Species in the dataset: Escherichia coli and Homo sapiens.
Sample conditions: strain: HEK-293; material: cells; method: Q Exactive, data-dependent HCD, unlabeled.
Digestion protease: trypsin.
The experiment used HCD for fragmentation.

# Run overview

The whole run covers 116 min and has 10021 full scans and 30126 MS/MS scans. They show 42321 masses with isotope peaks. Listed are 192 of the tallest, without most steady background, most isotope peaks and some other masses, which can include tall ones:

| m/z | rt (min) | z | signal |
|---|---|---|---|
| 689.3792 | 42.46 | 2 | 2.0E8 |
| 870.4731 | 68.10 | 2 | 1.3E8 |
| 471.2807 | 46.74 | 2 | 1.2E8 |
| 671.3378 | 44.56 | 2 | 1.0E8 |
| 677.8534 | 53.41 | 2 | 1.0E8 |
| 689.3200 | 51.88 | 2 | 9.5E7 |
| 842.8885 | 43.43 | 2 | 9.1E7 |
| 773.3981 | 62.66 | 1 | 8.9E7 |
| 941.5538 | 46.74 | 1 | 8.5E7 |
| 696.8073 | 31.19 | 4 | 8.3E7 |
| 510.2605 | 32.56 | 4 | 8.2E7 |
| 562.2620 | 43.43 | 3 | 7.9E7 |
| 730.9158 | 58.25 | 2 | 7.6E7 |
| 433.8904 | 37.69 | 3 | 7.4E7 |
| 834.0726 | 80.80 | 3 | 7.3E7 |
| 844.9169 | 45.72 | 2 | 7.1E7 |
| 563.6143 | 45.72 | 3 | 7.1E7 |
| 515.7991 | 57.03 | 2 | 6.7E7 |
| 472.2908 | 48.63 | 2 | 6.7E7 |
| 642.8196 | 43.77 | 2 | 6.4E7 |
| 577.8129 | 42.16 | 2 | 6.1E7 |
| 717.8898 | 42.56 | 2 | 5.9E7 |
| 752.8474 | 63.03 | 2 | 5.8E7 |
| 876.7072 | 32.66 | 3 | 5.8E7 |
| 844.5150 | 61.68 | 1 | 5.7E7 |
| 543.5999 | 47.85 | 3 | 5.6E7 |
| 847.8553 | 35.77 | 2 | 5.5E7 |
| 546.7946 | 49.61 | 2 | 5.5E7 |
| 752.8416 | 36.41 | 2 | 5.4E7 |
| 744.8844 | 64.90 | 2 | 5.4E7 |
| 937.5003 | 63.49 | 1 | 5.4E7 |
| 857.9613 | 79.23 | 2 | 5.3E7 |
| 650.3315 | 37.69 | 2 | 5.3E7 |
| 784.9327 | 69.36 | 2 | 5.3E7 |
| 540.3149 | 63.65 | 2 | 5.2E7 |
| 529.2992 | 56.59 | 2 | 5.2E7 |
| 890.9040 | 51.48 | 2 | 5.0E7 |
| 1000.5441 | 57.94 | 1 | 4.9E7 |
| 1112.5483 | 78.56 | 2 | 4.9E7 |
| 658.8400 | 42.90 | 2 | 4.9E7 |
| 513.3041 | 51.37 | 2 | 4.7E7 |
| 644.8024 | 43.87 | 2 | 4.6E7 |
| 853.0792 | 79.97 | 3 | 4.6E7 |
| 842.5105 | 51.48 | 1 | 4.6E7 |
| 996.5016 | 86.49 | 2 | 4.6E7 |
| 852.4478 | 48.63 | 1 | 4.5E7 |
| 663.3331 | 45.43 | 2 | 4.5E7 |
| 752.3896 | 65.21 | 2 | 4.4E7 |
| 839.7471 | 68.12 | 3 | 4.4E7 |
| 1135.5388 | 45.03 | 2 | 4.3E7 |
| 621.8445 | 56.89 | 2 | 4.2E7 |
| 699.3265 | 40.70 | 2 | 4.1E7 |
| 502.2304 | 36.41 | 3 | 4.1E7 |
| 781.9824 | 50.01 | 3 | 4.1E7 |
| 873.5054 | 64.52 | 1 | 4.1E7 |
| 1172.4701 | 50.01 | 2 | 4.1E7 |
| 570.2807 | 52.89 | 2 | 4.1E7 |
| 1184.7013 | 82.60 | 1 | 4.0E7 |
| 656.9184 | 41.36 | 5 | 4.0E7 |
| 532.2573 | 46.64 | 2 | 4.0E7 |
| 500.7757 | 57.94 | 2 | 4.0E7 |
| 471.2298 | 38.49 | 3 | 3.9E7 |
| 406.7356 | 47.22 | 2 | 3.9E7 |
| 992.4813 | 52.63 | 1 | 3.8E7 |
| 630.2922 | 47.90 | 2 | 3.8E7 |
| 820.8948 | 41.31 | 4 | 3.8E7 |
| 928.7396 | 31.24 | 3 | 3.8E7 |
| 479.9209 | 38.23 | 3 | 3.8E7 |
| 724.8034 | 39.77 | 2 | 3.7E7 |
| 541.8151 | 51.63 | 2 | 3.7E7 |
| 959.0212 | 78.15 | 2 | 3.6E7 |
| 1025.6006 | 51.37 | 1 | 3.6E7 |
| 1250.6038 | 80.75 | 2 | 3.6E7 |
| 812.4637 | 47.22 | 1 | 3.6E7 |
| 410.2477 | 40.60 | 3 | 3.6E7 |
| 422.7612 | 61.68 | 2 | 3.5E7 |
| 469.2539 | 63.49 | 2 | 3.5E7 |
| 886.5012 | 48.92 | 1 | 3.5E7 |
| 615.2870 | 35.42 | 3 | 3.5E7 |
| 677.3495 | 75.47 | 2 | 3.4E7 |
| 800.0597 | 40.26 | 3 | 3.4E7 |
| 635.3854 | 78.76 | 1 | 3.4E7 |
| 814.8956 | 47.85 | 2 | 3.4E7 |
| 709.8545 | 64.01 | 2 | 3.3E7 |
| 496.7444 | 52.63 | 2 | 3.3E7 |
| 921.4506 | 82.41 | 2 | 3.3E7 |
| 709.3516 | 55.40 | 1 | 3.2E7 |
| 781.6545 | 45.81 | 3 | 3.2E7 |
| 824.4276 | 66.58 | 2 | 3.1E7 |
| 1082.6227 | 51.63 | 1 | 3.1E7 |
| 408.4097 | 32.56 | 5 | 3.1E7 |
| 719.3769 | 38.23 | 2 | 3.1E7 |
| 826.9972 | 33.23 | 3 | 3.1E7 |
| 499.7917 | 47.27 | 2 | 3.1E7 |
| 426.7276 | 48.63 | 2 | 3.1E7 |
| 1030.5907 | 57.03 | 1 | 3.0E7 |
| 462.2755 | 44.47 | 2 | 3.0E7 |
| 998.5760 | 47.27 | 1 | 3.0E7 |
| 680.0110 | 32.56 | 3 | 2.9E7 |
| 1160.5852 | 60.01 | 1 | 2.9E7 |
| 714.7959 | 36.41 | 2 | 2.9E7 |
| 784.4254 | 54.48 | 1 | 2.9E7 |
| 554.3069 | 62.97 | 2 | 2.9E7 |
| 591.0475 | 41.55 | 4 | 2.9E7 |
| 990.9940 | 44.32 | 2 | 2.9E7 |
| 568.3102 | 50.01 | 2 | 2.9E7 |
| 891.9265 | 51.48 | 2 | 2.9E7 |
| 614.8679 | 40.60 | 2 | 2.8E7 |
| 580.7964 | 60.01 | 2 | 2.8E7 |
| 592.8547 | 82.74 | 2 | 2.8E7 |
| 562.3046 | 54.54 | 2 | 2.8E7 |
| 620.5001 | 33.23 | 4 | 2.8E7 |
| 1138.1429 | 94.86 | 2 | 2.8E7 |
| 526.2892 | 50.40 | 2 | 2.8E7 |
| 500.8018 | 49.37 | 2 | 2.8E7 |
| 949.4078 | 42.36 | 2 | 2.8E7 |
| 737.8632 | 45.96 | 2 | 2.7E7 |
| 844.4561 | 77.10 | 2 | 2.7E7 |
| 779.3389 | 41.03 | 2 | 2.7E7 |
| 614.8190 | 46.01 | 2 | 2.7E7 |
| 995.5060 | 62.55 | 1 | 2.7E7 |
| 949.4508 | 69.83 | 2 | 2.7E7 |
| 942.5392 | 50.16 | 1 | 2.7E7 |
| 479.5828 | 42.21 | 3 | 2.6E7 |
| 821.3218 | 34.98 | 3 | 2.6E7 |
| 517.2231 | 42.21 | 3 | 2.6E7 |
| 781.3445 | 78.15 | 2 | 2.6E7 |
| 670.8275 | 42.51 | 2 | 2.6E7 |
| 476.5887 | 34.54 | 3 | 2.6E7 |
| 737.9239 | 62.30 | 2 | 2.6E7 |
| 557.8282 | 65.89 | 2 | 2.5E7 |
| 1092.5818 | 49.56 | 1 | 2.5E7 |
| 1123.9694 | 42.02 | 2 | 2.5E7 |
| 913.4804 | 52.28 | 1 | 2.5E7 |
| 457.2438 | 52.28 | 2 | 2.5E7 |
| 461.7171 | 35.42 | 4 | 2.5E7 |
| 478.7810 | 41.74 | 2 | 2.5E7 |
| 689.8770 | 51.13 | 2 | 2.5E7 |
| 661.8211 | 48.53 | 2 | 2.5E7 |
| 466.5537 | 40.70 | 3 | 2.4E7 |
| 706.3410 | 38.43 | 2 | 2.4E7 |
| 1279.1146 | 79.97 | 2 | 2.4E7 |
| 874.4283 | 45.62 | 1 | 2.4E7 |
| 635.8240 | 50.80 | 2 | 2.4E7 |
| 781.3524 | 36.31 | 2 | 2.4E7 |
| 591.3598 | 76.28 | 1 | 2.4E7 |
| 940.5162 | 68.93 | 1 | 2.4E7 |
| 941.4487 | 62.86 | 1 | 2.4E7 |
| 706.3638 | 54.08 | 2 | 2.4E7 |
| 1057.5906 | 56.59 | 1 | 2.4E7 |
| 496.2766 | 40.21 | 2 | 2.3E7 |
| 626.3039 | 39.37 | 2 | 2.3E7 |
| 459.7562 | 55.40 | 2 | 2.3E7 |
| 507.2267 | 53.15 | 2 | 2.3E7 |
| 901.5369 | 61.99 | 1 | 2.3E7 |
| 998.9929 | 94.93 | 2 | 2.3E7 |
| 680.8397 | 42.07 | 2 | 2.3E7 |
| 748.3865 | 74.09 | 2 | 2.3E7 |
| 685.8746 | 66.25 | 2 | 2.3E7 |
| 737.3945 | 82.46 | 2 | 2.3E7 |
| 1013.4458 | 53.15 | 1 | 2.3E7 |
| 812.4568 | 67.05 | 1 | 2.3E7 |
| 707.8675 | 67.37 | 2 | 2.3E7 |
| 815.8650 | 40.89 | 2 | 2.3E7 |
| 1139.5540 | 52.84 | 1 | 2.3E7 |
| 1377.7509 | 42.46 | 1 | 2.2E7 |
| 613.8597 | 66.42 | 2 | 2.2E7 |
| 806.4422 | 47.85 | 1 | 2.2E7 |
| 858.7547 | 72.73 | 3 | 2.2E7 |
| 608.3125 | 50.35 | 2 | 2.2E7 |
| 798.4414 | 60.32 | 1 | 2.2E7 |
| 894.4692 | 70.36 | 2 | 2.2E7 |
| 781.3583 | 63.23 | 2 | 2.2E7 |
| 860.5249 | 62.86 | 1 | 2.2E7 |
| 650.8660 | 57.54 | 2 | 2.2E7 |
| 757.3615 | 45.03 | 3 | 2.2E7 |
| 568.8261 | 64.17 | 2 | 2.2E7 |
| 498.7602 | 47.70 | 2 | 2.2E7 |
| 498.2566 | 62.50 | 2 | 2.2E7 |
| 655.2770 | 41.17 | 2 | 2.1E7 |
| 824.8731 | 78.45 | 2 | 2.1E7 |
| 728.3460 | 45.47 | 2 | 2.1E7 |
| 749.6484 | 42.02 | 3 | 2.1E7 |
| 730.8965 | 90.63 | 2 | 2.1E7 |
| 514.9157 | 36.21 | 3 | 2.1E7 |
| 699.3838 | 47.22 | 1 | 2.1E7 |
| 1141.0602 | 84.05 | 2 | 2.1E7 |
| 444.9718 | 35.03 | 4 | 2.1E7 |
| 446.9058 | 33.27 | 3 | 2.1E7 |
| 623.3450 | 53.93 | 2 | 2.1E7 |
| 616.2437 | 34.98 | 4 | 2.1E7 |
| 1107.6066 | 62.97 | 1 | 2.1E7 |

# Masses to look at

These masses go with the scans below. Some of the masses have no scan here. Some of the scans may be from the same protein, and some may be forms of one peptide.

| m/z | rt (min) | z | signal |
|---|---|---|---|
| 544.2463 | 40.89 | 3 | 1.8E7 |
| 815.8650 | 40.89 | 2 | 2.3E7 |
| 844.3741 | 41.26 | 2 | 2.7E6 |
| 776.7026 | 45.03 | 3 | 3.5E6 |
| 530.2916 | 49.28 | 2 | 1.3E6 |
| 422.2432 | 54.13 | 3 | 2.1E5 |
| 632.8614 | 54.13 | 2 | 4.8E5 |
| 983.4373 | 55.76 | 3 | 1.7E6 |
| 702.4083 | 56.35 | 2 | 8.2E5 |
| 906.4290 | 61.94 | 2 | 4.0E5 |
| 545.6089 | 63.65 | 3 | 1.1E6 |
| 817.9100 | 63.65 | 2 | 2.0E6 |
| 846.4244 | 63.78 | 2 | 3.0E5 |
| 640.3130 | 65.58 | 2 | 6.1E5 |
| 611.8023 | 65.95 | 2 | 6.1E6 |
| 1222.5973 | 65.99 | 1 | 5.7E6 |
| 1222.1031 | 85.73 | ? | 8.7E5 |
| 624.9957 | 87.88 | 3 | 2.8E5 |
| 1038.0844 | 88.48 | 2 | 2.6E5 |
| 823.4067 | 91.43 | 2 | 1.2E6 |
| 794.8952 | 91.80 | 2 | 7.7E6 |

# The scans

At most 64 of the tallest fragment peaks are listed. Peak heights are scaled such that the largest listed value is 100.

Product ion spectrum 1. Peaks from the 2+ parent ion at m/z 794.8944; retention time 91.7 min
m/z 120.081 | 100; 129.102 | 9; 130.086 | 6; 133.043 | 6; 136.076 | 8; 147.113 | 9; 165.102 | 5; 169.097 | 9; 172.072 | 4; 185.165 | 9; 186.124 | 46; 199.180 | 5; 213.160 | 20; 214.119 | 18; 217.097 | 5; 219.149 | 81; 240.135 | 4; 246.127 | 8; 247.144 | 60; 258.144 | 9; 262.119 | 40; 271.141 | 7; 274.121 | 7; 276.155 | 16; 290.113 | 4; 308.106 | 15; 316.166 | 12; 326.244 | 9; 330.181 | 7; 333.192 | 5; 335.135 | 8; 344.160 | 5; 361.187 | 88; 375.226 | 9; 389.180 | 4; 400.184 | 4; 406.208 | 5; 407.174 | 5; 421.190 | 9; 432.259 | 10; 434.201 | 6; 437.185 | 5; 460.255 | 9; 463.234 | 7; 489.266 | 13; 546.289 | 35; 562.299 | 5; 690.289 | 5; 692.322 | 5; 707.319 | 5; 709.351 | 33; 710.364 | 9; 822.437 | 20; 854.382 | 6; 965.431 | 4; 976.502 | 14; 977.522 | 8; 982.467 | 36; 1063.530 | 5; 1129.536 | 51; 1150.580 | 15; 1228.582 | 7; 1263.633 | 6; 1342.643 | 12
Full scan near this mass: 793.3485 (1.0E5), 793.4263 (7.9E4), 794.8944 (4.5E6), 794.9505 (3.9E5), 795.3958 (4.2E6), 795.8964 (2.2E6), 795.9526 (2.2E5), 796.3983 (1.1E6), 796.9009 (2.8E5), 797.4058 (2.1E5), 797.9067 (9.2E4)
Interpreted peaks:
ion	m/z
y1	147.11
y2	276.16
y3	375.23
y4	489.27
y5	546.29
y6	709.35
y7	822.44
y8	982.47
y9	1129.54
y11	1342.64
b2	247.14
b3	361.19
b4	460.26
y1-H2O	129.10
y1-NH3	130.09
y2-H2O	258.14
y6-NH3	692.32
y8-NH3	965.43
b3-NH3	344.16
a2	219.15
a3	333.19
a4	432.26
GN internal	172.07
NV-CO internal	186.12
NV internal	214.12
C[Carbamidomethyl]L-CO internal	246.13
FN internal	262.12
GNV internal	271.14
C[Carbamidomethyl]L internal	274.12
FC[Carbamidomethyl] internal	308.11
YGN internal	335.14
GNVE internal	400.18
VFC[Carbamidomethyl] internal	407.17
FC[Carbamidomethyl]L internal	421.19
YGNV internal	434.20
C[Carbamidomethyl]LY internal	437.19
immonium F	120.08
immonium C(cam)	133.04
immonium Y	136.08
Possible peptides:
1) VFNVFC[Carbamidomethyl]LYGNVEK: very high

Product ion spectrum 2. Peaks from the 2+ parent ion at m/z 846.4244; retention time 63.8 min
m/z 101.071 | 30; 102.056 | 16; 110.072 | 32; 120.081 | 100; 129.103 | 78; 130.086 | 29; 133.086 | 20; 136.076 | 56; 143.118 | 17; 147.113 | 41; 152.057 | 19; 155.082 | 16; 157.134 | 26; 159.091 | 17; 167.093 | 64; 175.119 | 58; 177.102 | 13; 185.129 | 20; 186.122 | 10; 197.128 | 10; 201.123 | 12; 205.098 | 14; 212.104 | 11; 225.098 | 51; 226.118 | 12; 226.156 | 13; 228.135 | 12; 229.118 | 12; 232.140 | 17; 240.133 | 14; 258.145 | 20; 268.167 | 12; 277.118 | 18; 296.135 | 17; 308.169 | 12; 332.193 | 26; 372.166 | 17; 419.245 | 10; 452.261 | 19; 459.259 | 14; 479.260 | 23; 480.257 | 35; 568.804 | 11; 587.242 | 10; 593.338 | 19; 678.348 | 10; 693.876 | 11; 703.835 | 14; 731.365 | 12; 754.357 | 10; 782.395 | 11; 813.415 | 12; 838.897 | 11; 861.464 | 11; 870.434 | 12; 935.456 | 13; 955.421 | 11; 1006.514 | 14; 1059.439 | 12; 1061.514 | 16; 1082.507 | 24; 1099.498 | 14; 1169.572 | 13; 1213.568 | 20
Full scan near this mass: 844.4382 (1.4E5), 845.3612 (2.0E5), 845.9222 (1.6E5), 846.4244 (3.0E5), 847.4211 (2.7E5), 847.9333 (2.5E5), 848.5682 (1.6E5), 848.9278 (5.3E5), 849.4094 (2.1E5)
Interpreted peaks:
ion	m/z
y1	147.11
y3	332.19
y4	479.26
y9	1099.50
y11++	703.84
y12++	754.36
b2	185.13
b4	480.26
b5	593.34
b8	935.46
b10	1213.57
y1-H2O	129.10
y1-NH3	130.09
y2-NH3	258.15
b3-H2O	268.17
a2	157.13
a4	452.26
immonium Q	101.07
immonium H	110.07
immonium F	120.08
Possible peptides:
1) AITH[Carbamidomethyl]LNNNFMFGQK: high

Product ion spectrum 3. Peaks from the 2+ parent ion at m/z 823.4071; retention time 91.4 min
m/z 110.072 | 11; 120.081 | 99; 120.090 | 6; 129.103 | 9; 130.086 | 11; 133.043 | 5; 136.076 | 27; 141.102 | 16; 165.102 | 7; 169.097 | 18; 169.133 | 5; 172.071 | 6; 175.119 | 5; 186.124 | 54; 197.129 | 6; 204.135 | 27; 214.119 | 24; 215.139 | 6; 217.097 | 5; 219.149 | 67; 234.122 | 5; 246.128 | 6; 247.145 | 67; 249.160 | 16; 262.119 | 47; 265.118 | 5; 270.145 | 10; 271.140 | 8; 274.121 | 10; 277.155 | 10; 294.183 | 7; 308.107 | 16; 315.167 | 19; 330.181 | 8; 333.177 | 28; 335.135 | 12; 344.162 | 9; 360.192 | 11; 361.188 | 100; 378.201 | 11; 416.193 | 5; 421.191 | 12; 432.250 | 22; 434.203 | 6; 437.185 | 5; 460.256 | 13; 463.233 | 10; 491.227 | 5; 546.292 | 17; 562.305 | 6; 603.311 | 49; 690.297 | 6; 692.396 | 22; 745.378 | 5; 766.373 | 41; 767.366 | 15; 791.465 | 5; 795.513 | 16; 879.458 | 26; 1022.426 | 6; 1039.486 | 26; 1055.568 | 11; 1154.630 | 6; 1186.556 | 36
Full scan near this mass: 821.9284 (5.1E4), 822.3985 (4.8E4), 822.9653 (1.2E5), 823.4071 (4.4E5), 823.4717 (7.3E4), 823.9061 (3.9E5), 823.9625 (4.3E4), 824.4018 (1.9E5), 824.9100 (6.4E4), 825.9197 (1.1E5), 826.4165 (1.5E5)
Interpreted peaks:
ion	m/z
y1	204.14
y2	333.18
y3	432.25
y4	546.29
y5	603.31
y6	766.37
y7	879.46
y8	1039.49
y9	1186.56
b2	247.15
b3	361.19
b4	460.26
y1-H2O	186.12
y2-H2O	315.17
b3-NH3	344.16
a2	219.15
GN internal	172.07
NV internal	214.12
FN-CO internal	234.12
C[Carbamidomethyl]L-CO internal	246.13
LY-CO internal	249.16
FN internal	262.12
GNV internal	271.14
C[Carbamidomethyl]L internal	274.12
LY internal	277.16
FC[Carbamidomethyl] internal	308.11
YGN internal	335.14
FC[Carbamidomethyl]L internal	421.19
YGNV internal	434.20
C[Carbamidomethyl]LY internal	437.19
immonium F	120.08
immonium C(cam)	133.04
immonium Y	136.08
Possible peptides:
1) VFNVFC[Carbamidomethyl]LYGNVEK[Carbamidomethyl]: low
2) VFNVFC[Carbamidomethyl]LYGNVE[Carbamidomethyl]K: very low
Localization is not certain.

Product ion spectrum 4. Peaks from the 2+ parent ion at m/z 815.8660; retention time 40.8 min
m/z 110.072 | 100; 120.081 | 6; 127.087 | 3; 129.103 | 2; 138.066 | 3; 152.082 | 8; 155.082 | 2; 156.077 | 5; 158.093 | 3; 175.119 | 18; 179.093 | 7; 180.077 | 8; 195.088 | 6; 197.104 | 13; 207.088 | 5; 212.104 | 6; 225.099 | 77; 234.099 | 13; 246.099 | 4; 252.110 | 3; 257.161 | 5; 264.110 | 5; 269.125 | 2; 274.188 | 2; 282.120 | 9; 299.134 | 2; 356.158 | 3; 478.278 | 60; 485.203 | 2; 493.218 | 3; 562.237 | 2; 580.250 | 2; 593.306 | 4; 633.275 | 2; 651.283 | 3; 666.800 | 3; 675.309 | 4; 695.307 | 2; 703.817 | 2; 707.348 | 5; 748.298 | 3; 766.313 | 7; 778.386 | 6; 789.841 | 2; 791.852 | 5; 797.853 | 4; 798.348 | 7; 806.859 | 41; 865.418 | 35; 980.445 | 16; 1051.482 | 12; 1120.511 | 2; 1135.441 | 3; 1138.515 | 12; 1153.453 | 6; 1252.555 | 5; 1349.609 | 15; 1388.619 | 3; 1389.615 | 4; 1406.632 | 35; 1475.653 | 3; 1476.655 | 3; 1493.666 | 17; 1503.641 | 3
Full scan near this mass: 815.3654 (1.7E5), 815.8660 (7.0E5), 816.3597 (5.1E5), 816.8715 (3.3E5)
Interpreted peaks:
ion	m/z
y1	175.12
y2	274.19
y4	478.28
y5	593.31
y6	707.35
y7	778.39
y8	865.42
y9	980.45
y10	1051.48
y11	1138.52
y12	1252.56
y13	1349.61
y13++	675.31
y14	1406.63
y14++	703.82
y15	1493.67
b2	225.10
b3	282.12
b5	493.22
b6	580.25
b7	651.28
b8	766.31
b12	1153.45
y1-NH3	158.09
y2-NH3	257.16
y11-H2O	1120.51
y13-NH3++	666.80
y14-H2O	1388.62
y14-NH3	1389.62
y14-NH3++	695.31
y15-H2O	1475.65
b2-H2O	207.09
b3-H2O	264.11
b6-H2O	562.24
b7-H2O	633.28
b8-H2O	748.30
b12-H2O	1135.44
a2	197.10
precursor-H2O++	806.86
GP-CO internal	127.09
GP internal	155.08
PN internal	212.10
GPN internal	269.13
PNS internal	299.13
SGPN internal	356.16
PNSAD internal	485.20
immonium H	110.07
immonium F	120.08
y15-H2O 13C	1476.66
Possible peptides:
1) HSGPNSADSANDGFVR: very high

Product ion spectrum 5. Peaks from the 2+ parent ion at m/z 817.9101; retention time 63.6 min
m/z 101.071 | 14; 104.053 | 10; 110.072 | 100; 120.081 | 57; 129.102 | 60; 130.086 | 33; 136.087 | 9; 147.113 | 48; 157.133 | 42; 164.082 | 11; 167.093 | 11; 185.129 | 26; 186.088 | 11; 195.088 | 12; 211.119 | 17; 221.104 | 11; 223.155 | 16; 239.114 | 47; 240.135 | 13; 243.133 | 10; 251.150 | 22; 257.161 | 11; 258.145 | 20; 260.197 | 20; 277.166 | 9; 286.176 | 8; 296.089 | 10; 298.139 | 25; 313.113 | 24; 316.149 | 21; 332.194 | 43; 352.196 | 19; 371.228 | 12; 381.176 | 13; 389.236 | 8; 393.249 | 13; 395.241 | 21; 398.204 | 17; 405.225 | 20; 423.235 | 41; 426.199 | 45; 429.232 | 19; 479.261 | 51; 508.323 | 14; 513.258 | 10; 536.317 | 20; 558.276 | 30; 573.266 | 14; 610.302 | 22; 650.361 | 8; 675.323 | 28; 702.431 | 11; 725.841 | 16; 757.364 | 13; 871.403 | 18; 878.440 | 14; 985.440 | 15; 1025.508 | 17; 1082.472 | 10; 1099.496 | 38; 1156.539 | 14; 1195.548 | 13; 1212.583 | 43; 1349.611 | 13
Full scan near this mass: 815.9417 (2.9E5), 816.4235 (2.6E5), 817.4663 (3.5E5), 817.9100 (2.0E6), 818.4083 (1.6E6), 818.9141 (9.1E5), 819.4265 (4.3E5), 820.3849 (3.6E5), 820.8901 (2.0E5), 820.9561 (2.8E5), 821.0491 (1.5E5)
Against scan 2, the neutral mass is about 57.03 Da lighter. Recurring here: scan 2's b2, y1, y3, y4 and y9. Shifted by that mass, divided by the ion's charge: scan 2's b4 to 423.24, b5 to 536.32, b8 to 878.44, b10 to 1156.54, y11++ to 675.32.
Interpreted peaks:
ion	m/z
y1	147.11
y3	332.19
y4	479.26
y5	610.30
y6	757.36
y7	871.40
y8	985.44
y9	1099.50
y10	1212.58
y11++	675.32
y12++	725.84
b2	185.13
b3	286.18
b4	423.24
b5	536.32
b6	650.36
b8	878.44
b9	1025.51
b9++	513.26
b10	1156.54
y1-H2O	129.10
y1-NH3	130.09
y2-H2O	257.16
y2-NH3	258.15
y9-NH3	1082.47
y10-NH3	1195.55
b4-H2O	405.23
a2	157.13
a4	395.24
a5	508.32
GQ internal	186.09
TH-CO internal	211.12
TH-H2O internal	221.10
HL-CO internal	223.16
TH internal	239.11
HL internal	251.15
ITH internal	352.20
immonium Q	101.07
immonium M	104.05
immonium H	110.07
immonium F	120.08
Possible peptides:
1) AITHLNNNFMFGQK: very high

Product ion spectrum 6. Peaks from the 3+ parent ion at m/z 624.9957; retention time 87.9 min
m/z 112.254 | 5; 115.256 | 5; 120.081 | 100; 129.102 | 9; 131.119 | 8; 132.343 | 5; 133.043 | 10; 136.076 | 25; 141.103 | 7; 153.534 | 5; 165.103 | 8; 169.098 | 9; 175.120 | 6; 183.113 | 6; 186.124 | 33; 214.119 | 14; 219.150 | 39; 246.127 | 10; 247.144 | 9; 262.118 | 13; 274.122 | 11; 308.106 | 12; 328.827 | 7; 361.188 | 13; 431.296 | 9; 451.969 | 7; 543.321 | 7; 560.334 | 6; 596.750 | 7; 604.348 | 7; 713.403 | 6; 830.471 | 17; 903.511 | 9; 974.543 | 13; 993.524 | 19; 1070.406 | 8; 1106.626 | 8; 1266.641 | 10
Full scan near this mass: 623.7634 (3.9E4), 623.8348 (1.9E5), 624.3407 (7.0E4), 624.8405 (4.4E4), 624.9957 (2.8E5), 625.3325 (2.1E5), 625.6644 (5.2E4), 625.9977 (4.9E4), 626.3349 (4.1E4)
Relative to scan 1, the neutral mass is about 284.19 Da heavier. The peaks in common include that scan's b2 and b3. Moved by the same mass: scan 1's y1 to 431.30 (y3 here), y2 to 560.33 (y4 here), y5 to 830.47 (y7 here), y6 to 993.52 (y8 here), y7 to 1106.63 (y9 here).
Interpreted peaks:
ion	m/z
y3	431.30
y4	560.33
y7	830.47
y8	993.52
y9	1106.63
y10	1266.64
b2	247.14
b3	361.19
y1-H2O	129.10
y4-NH3	543.32
a2	219.15
NV-CO internal	186.12
NV internal	214.12
C[Carbamidomethyl]L-CO internal	246.13
FN internal	262.12
C[Carbamidomethyl]L internal	274.12
FC[Carbamidomethyl] internal	308.11
immonium F	120.08
immonium C(cam)	133.04
immonium Y	136.08
Possible peptides:
1) VFNVFC[Carbamidomethyl]LYGNVEK[Carbamidomethyl]VK: moderate
2) VFNVFC[Carbamidomethyl]LYGNVEKVK[Carbamidomethyl]: very low
Localization is not certain.

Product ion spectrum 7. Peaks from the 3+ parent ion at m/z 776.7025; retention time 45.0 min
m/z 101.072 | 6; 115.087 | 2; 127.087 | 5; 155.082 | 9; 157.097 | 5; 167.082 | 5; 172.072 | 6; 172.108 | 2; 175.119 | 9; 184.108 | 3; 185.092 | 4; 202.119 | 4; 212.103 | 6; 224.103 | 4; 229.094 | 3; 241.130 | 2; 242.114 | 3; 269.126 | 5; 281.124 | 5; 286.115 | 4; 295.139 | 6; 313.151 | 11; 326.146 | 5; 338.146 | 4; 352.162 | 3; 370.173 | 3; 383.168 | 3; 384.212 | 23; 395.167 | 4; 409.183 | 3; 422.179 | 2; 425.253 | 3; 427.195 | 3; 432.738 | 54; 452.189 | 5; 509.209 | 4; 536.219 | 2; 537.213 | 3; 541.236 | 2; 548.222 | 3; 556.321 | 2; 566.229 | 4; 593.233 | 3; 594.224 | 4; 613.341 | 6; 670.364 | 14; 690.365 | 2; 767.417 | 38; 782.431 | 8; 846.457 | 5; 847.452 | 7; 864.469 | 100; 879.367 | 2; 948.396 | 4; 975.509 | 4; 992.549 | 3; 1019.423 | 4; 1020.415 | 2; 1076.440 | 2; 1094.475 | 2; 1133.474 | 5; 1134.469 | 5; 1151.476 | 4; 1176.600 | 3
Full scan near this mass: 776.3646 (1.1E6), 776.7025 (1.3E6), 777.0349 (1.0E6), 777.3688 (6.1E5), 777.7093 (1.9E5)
Interpreted peaks: none made
Possible peptides: no reliable match

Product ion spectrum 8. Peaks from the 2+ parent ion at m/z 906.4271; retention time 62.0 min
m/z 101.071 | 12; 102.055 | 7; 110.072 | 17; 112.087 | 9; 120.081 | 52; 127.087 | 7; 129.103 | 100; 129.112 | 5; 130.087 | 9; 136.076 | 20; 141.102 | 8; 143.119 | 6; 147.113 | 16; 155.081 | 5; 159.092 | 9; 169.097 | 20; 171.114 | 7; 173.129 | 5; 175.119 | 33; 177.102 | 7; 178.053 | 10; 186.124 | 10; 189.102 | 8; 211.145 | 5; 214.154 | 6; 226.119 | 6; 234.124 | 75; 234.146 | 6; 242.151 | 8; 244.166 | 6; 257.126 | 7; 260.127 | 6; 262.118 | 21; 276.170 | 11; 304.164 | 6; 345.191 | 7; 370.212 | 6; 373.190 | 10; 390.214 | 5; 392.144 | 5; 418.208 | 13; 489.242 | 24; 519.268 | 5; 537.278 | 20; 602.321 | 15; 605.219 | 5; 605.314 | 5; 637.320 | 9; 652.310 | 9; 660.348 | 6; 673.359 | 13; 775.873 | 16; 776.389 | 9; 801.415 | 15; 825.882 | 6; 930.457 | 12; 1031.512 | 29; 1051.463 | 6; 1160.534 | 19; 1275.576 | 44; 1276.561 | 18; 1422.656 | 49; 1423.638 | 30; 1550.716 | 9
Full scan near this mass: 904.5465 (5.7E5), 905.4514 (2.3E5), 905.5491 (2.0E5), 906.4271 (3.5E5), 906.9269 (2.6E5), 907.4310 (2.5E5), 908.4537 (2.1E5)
Interpreted peaks:
ion	m/z
y1	175.12
y2	304.16
y3	418.21
y4	489.24
y5	602.32
y6	673.36
y7	801.42
y8	930.46
y9	1031.51
y10	1160.53
y11	1275.58
y12	1422.66
y13	1550.72
y13++	775.87
b2	262.12
b3	390.21
b4	537.28
b5	652.31
b3-NH3	373.19
b4-H2O	519.27
a2	234.12
FK internal	276.17
FDE internal	392.14
immonium Q	101.07
immonium E	102.06
immonium R-NH3	112.09
immonium F	120.08
immonium R	129.11
Possible peptides:
1) [Carbamidomethyl]-GFKFDETEQALANER: moderate

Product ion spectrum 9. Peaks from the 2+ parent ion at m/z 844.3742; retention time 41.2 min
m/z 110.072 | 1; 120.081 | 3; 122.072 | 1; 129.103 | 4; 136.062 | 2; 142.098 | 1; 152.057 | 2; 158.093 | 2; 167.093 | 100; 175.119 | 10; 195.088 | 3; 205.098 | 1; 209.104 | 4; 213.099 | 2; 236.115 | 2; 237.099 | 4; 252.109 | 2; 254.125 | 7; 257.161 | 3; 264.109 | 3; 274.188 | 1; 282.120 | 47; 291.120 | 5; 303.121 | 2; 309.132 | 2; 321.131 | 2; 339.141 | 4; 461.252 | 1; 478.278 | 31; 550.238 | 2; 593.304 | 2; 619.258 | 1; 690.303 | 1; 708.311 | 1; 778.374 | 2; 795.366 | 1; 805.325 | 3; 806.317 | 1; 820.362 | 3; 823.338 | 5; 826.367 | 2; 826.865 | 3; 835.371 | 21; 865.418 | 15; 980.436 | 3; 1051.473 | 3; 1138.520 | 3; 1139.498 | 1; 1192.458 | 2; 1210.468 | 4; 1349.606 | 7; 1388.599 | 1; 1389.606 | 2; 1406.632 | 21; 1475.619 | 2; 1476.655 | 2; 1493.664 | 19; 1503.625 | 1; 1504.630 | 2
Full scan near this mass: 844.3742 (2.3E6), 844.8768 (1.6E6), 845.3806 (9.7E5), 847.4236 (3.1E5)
Relative to scan 4, the neutral mass is about 57.02 Da heavier. Shared peaks include scan 4's y5, y8, y9, y10, y11, y13, y14 and y15. Moved by the same mass: scan 4's b2 to 282.12, b3 to 339.14, b5 to 550.24, b7 to 708.31, b8 to 823.34.
Interpreted peaks:
ion	m/z
y1	175.12
y2	274.19
y4	478.28
y5	593.30
y8	865.42
y9	980.44
y10	1051.47
y11	1138.52
y13	1349.61
y14	1406.63
y15	1493.66
b2	282.12
b3	339.14
b5	550.24
b7	708.31
b8	823.34
b12	1210.47
y1-NH3	158.09
y2-NH3	257.16
y4-NH3	461.25
y14-NH3	1389.61
b2-H2O	264.11
b3-H2O	321.13
b6-H2O	619.26
b7-H2O	690.30
b8-H2O	805.33
b8-NH3	806.32
b12-H2O	1192.46
a1	167.09
a2	254.13
precursor-H2O++	835.37
GF internal	205.10
immonium H	110.07
immonium F	120.08
Possible peptides:
1) H[Carbamidomethyl]SGPNSADSANDGFVR: moderate
2) [Carbamidomethyl]-HSGPNSADSANDGFVR: very low
Localization is not certain.

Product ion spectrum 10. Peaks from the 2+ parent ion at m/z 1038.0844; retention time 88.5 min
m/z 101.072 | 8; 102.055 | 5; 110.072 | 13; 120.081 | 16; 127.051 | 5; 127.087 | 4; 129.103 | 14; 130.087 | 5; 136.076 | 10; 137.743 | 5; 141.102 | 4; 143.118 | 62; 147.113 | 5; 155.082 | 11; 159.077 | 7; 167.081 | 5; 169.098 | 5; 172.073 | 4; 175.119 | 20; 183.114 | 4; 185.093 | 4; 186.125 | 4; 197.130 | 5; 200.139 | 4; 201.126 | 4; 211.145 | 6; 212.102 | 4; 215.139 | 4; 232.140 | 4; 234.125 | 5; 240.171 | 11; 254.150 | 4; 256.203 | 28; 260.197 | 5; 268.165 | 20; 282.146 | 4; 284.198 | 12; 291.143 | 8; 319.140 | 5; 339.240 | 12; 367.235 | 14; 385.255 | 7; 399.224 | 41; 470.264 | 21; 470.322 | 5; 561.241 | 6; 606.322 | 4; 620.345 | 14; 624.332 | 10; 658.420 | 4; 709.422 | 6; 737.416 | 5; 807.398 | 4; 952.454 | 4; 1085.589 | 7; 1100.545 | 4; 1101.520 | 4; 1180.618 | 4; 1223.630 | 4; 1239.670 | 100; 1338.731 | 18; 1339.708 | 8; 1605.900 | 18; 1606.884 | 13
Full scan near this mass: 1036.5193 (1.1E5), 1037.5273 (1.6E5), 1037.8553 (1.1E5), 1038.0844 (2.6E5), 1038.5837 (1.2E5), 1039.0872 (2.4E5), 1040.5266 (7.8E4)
Interpreted peaks:
ion	m/z
y1	175.12
y6	658.42
y10	1085.59
y12	1239.67
y12++	620.35
y13	1338.73
y16	1605.90
b2	284.20
b3	399.22
b4	470.26
b6	624.33
b7	737.42
b6-H2O	606.32
a1	143.12
a2	256.20
a7	709.42
PG-CO internal	127.09
AP-CO internal	141.10
PG internal	155.08
GT internal	159.08
AP internal	169.10
VP internal	197.13
PN internal	212.10
TI internal	215.14
VPG internal	254.15
PGI internal	268.17
PGIV internal	367.24
immonium E	102.06
Possible peptides:
1) [Carbamidomethyl]-LLDAPGIVPGPNSEVGTILR: low

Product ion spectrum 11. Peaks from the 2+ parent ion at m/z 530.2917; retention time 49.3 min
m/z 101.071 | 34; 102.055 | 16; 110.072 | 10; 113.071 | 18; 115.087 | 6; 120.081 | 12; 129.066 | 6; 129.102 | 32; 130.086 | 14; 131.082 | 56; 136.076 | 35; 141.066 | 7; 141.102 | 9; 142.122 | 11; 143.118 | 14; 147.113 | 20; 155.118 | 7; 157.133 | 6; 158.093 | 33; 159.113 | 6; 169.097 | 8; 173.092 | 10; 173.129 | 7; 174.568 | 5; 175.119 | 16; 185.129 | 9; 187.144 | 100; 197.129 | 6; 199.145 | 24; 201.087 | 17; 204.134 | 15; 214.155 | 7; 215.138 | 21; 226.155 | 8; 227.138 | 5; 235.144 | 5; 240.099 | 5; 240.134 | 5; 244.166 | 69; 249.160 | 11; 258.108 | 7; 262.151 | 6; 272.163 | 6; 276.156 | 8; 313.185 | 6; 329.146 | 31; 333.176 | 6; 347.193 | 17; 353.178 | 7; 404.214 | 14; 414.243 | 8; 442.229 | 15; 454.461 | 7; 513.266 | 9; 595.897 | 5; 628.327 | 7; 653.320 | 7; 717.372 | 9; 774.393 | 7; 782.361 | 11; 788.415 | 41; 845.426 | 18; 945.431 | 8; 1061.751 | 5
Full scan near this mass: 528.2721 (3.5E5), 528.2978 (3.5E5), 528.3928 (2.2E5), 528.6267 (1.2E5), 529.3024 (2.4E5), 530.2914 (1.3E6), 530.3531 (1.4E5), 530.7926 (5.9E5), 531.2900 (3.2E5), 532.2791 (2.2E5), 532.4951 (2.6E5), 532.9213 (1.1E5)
Interpreted peaks:
ion	m/z
y1	147.11
y2	333.18
y3	404.21
y6	774.39
y7	845.43
b2	215.14
y1-H2O	129.10
y1-NH3	130.09
y5-NH3	628.33
b2-H2O	197.13
a2	187.14
QLA internal	313.19
AEQ internal	329.15
IAEQ internal	442.23
immonium Q	101.07
immonium E	102.06
Possible peptides:
1) TIAEQLAE[Carbamidomethyl]K: moderate

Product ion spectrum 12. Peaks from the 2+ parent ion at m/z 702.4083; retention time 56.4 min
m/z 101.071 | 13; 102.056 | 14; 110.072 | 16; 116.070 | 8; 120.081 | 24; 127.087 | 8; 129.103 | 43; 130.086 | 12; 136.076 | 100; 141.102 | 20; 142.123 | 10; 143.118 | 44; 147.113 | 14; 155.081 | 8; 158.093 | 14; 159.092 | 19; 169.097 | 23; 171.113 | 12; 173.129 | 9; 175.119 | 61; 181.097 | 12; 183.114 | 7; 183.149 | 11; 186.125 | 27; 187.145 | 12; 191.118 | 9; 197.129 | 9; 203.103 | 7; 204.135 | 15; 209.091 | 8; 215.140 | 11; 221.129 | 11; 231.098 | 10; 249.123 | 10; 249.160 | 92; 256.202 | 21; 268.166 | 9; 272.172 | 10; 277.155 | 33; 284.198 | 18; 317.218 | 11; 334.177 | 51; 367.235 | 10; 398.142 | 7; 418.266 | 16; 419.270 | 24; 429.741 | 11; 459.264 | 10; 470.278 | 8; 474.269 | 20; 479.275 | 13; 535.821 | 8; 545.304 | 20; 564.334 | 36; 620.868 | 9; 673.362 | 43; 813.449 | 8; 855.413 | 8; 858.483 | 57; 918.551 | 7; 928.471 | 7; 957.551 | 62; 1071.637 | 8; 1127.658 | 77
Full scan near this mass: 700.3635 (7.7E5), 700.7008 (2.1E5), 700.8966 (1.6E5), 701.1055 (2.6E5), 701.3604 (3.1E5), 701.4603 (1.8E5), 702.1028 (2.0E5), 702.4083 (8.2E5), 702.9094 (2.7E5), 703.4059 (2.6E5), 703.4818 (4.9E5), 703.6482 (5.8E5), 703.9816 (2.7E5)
Interpreted peaks:
ion	m/z
y1	175.12
y4	474.27
y5	545.30
y6	673.36
y7	858.48
y7++	429.74
y8	957.55
y8++	479.28
y9++	535.82
y10	1127.66
y10++	564.33
y11++	620.87
b2	277.16
b3	334.18
y1-NH3	158.09
y8-H2O++	470.28
a2	249.16
IG-CO internal	143.12
IG internal	171.11
IGI internal	284.20
immonium Q	101.07
immonium E	102.06
immonium Y	136.08
Possible peptides:
1) YIGIVK[Carbamidomethyl]QAGLER: high

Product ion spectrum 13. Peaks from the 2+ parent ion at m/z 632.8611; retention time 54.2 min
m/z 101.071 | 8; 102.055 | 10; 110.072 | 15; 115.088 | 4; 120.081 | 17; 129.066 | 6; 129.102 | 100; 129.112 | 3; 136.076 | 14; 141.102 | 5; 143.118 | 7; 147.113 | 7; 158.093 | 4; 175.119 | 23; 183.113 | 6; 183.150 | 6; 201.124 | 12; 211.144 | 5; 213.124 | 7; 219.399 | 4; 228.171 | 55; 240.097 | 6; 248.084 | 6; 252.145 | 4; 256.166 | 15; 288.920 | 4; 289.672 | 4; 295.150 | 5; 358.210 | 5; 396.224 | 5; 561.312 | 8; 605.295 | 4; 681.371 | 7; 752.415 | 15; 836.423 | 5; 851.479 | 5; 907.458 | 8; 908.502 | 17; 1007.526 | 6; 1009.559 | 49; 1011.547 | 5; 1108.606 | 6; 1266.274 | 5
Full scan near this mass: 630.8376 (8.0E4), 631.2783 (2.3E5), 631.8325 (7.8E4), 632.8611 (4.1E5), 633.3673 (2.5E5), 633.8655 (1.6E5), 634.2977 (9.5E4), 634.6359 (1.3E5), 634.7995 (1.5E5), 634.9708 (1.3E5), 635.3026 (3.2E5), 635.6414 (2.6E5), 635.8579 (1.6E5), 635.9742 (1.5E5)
Interpreted peaks:
ion	m/z
y1	147.11
y6	752.42
y7	851.48
y8	908.50
b2	228.17
y1-H2O	129.10
b2-NH3	211.14
b4-H2O	396.22
immonium E	102.06
immonium Y	136.08
Possible peptides:
1) KVEGVYTNARK: high

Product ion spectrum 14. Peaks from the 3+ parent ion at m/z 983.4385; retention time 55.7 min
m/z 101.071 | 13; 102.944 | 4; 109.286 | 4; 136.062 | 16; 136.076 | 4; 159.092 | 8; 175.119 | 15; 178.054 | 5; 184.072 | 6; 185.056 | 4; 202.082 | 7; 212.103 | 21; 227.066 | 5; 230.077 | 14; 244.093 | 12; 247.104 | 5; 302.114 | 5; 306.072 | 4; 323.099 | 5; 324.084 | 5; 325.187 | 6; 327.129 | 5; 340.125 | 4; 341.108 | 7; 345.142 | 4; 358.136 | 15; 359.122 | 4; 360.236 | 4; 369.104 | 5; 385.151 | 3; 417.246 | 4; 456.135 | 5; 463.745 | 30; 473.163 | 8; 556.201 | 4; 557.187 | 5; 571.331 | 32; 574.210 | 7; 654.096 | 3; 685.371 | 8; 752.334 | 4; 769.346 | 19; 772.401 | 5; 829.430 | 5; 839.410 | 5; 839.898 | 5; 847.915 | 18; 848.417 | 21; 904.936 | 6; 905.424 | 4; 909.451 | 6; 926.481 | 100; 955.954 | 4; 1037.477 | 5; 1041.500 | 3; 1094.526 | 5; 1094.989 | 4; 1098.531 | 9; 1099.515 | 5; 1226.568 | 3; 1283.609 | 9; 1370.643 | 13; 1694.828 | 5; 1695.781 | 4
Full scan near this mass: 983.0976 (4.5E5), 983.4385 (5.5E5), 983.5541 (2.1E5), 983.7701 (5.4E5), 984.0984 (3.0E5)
Interpreted peaks: none made
Possible peptides: no peptide assigned

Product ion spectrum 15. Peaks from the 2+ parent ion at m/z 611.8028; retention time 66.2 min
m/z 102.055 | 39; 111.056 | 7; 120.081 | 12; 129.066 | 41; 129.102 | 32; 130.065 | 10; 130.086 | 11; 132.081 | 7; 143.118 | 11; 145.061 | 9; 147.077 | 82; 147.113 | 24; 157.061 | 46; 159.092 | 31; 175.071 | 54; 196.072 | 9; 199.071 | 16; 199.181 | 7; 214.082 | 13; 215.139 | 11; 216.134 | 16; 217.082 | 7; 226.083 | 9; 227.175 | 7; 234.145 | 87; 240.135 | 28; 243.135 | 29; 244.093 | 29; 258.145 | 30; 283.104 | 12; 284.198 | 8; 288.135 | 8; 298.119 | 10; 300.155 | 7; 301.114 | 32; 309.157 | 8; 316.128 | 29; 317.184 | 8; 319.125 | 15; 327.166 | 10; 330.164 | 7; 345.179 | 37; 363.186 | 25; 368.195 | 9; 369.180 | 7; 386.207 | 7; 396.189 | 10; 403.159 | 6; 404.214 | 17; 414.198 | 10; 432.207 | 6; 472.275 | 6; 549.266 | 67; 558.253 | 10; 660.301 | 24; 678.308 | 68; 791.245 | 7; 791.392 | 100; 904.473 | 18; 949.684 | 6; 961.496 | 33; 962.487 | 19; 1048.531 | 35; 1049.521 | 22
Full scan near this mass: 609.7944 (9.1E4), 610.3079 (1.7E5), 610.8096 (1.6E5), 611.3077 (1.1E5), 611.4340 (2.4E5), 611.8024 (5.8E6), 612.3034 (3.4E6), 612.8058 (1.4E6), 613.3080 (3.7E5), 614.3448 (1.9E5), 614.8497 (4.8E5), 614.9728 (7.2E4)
Interpreted peaks:
ion	m/z
y1	147.11
y2	234.15
y3	363.19
y4	549.27
y5	678.31
y6	791.39
y7	904.47
y8	961.50
y9	1048.53
b2	175.07
b4	319.13
b5	432.21
y1-H2O	129.10
y1-NH3	130.09
y2-H2O	216.13
y3-H2O	345.18
y5-H2O	660.30
b2-H2O	157.06
b3-H2O	244.09
b4-H2O	301.11
b5-H2O	414.20
a2	147.08
a5	404.21
SG internal	145.06
ES-H2O internal	199.07
LL-CO internal	199.18
LE-CO internal	215.14
ES internal	217.08
LL internal	227.18
SGL-H2O internal	240.14
LE internal	243.14
SGL internal	258.15
GLL internal	284.20
EW-CO internal	288.14
EW-H2O internal	298.12
EW internal	316.13
WES internal	403.16
LEWE internal	558.25
immonium E	102.06
immonium W	159.09
Possible peptides:
1) SSSGLLEWESK: very high

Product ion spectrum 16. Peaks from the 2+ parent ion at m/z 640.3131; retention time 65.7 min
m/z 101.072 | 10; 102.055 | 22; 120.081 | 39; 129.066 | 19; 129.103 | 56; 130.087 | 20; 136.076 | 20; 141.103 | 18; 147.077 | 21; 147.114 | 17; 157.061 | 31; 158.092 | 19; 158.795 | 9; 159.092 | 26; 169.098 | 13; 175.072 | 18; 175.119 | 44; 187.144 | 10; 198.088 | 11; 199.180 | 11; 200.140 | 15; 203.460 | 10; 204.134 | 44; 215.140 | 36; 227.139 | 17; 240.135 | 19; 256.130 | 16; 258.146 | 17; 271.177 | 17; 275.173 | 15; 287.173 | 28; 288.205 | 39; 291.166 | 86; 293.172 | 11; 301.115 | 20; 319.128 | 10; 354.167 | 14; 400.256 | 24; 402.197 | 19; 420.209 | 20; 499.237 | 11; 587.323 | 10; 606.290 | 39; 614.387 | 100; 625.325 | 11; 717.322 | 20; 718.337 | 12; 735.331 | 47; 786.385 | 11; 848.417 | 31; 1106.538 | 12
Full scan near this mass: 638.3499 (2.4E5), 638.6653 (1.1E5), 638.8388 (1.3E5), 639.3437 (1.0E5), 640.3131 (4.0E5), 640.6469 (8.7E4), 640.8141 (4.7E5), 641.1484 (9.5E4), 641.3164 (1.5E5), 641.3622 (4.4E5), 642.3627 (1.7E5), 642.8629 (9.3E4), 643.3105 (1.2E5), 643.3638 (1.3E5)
Interpreted peaks:
ion	m/z
y1	147.11
y3	420.21
y4	606.29
y5	735.33
y6	848.42
b2	175.07
b4	319.13
y1-H2O	129.10
y1-NH3	130.09
y3-H2O	402.20
y5-H2O	717.32
b2-H2O	157.06
b4-H2O	301.12
a2	147.08
SGL-H2O internal	240.14
SGL internal	258.15
immonium E	102.06
immonium W	159.09
Possible peptides:
1) SSSGLLEWE[Carbamidomethyl]SK: very low

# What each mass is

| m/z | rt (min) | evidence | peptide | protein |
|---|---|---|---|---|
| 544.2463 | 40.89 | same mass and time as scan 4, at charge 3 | HSGPNSADSANDGFVR | HNRNPF |
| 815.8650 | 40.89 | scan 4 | HSGPNSADSANDGFVR | HNRNPF |
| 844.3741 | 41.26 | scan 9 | H[Carbamidomethyl]SGPNSADSANDGFVR (site uncertain) | HNRNPF |
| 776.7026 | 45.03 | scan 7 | unknown | - |
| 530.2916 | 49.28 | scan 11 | TIAEQLAE[Carbamidomethyl]K (uncertain) | DDX46, if the peptide is right |
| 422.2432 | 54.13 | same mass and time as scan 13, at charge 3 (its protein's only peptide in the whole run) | KVEGVYTNARK | USP45 (rests on one peptide) |
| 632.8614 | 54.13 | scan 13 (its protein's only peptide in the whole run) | KVEGVYTNARK | USP45 (rests on one peptide) |
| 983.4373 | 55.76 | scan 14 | unknown | - |
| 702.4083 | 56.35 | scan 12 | YIGIVK[Carbamidomethyl]QAGLER | HNRNPF |
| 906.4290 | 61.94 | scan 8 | [Carbamidomethyl]-GFKFDETEQALANER (uncertain) | DDX46, if the peptide is right |
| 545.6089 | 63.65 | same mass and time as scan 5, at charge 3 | AITHLNNNFMFGQK | HNRNPL |
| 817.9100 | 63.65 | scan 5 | AITHLNNNFMFGQK | HNRNPL |
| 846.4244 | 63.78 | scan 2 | AITH[Carbamidomethyl]LNNNFMFGQK | HNRNPL |
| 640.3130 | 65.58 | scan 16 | SSSGLLEWE[Carbamidomethyl]SK (only a guess) | HNRNPL, if the peptide is right |
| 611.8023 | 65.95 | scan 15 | SSSGLLEWESK | HNRNPL |
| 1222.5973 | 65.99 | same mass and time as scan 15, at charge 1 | SSSGLLEWESK | HNRNPL |
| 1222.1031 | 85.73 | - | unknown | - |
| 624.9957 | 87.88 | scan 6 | VFNVFC[Carbamidomethyl]LYGNVEK[Carbamidomethyl]VK (uncertain) | HNRNPL, if the peptide is right |
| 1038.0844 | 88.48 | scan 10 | [Carbamidomethyl]-LLDAPGIVPGPNSEVGTILR (only a guess) | GNL3L, if the peptide is right |
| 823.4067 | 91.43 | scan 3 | VFNVFC[Carbamidomethyl]LYGNVEK[Carbamidomethyl] (only a guess) | HNRNPL, if the peptide is right |
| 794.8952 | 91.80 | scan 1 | VFNVFC[Carbamidomethyl]LYGNVEK | HNRNPL |

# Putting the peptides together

- Scans 1, 2, 5 and 15: 3 peptides of Heterogeneous nuclear ribonucleoprotein L (HNRNPL, P14866, Homo sapiens). These scans cover residues 399-411, 435-448 and 542-552 of its 589 residues. Scans 3, 6 and 16 may belong here too.
- Scans 4, 9 and 12: 2 peptides of Heterogeneous nuclear ribonucleoprotein F (HNRNPF, P52597, Homo sapiens). These scans cover residues 99-114 and 219-230 of its 415 residues.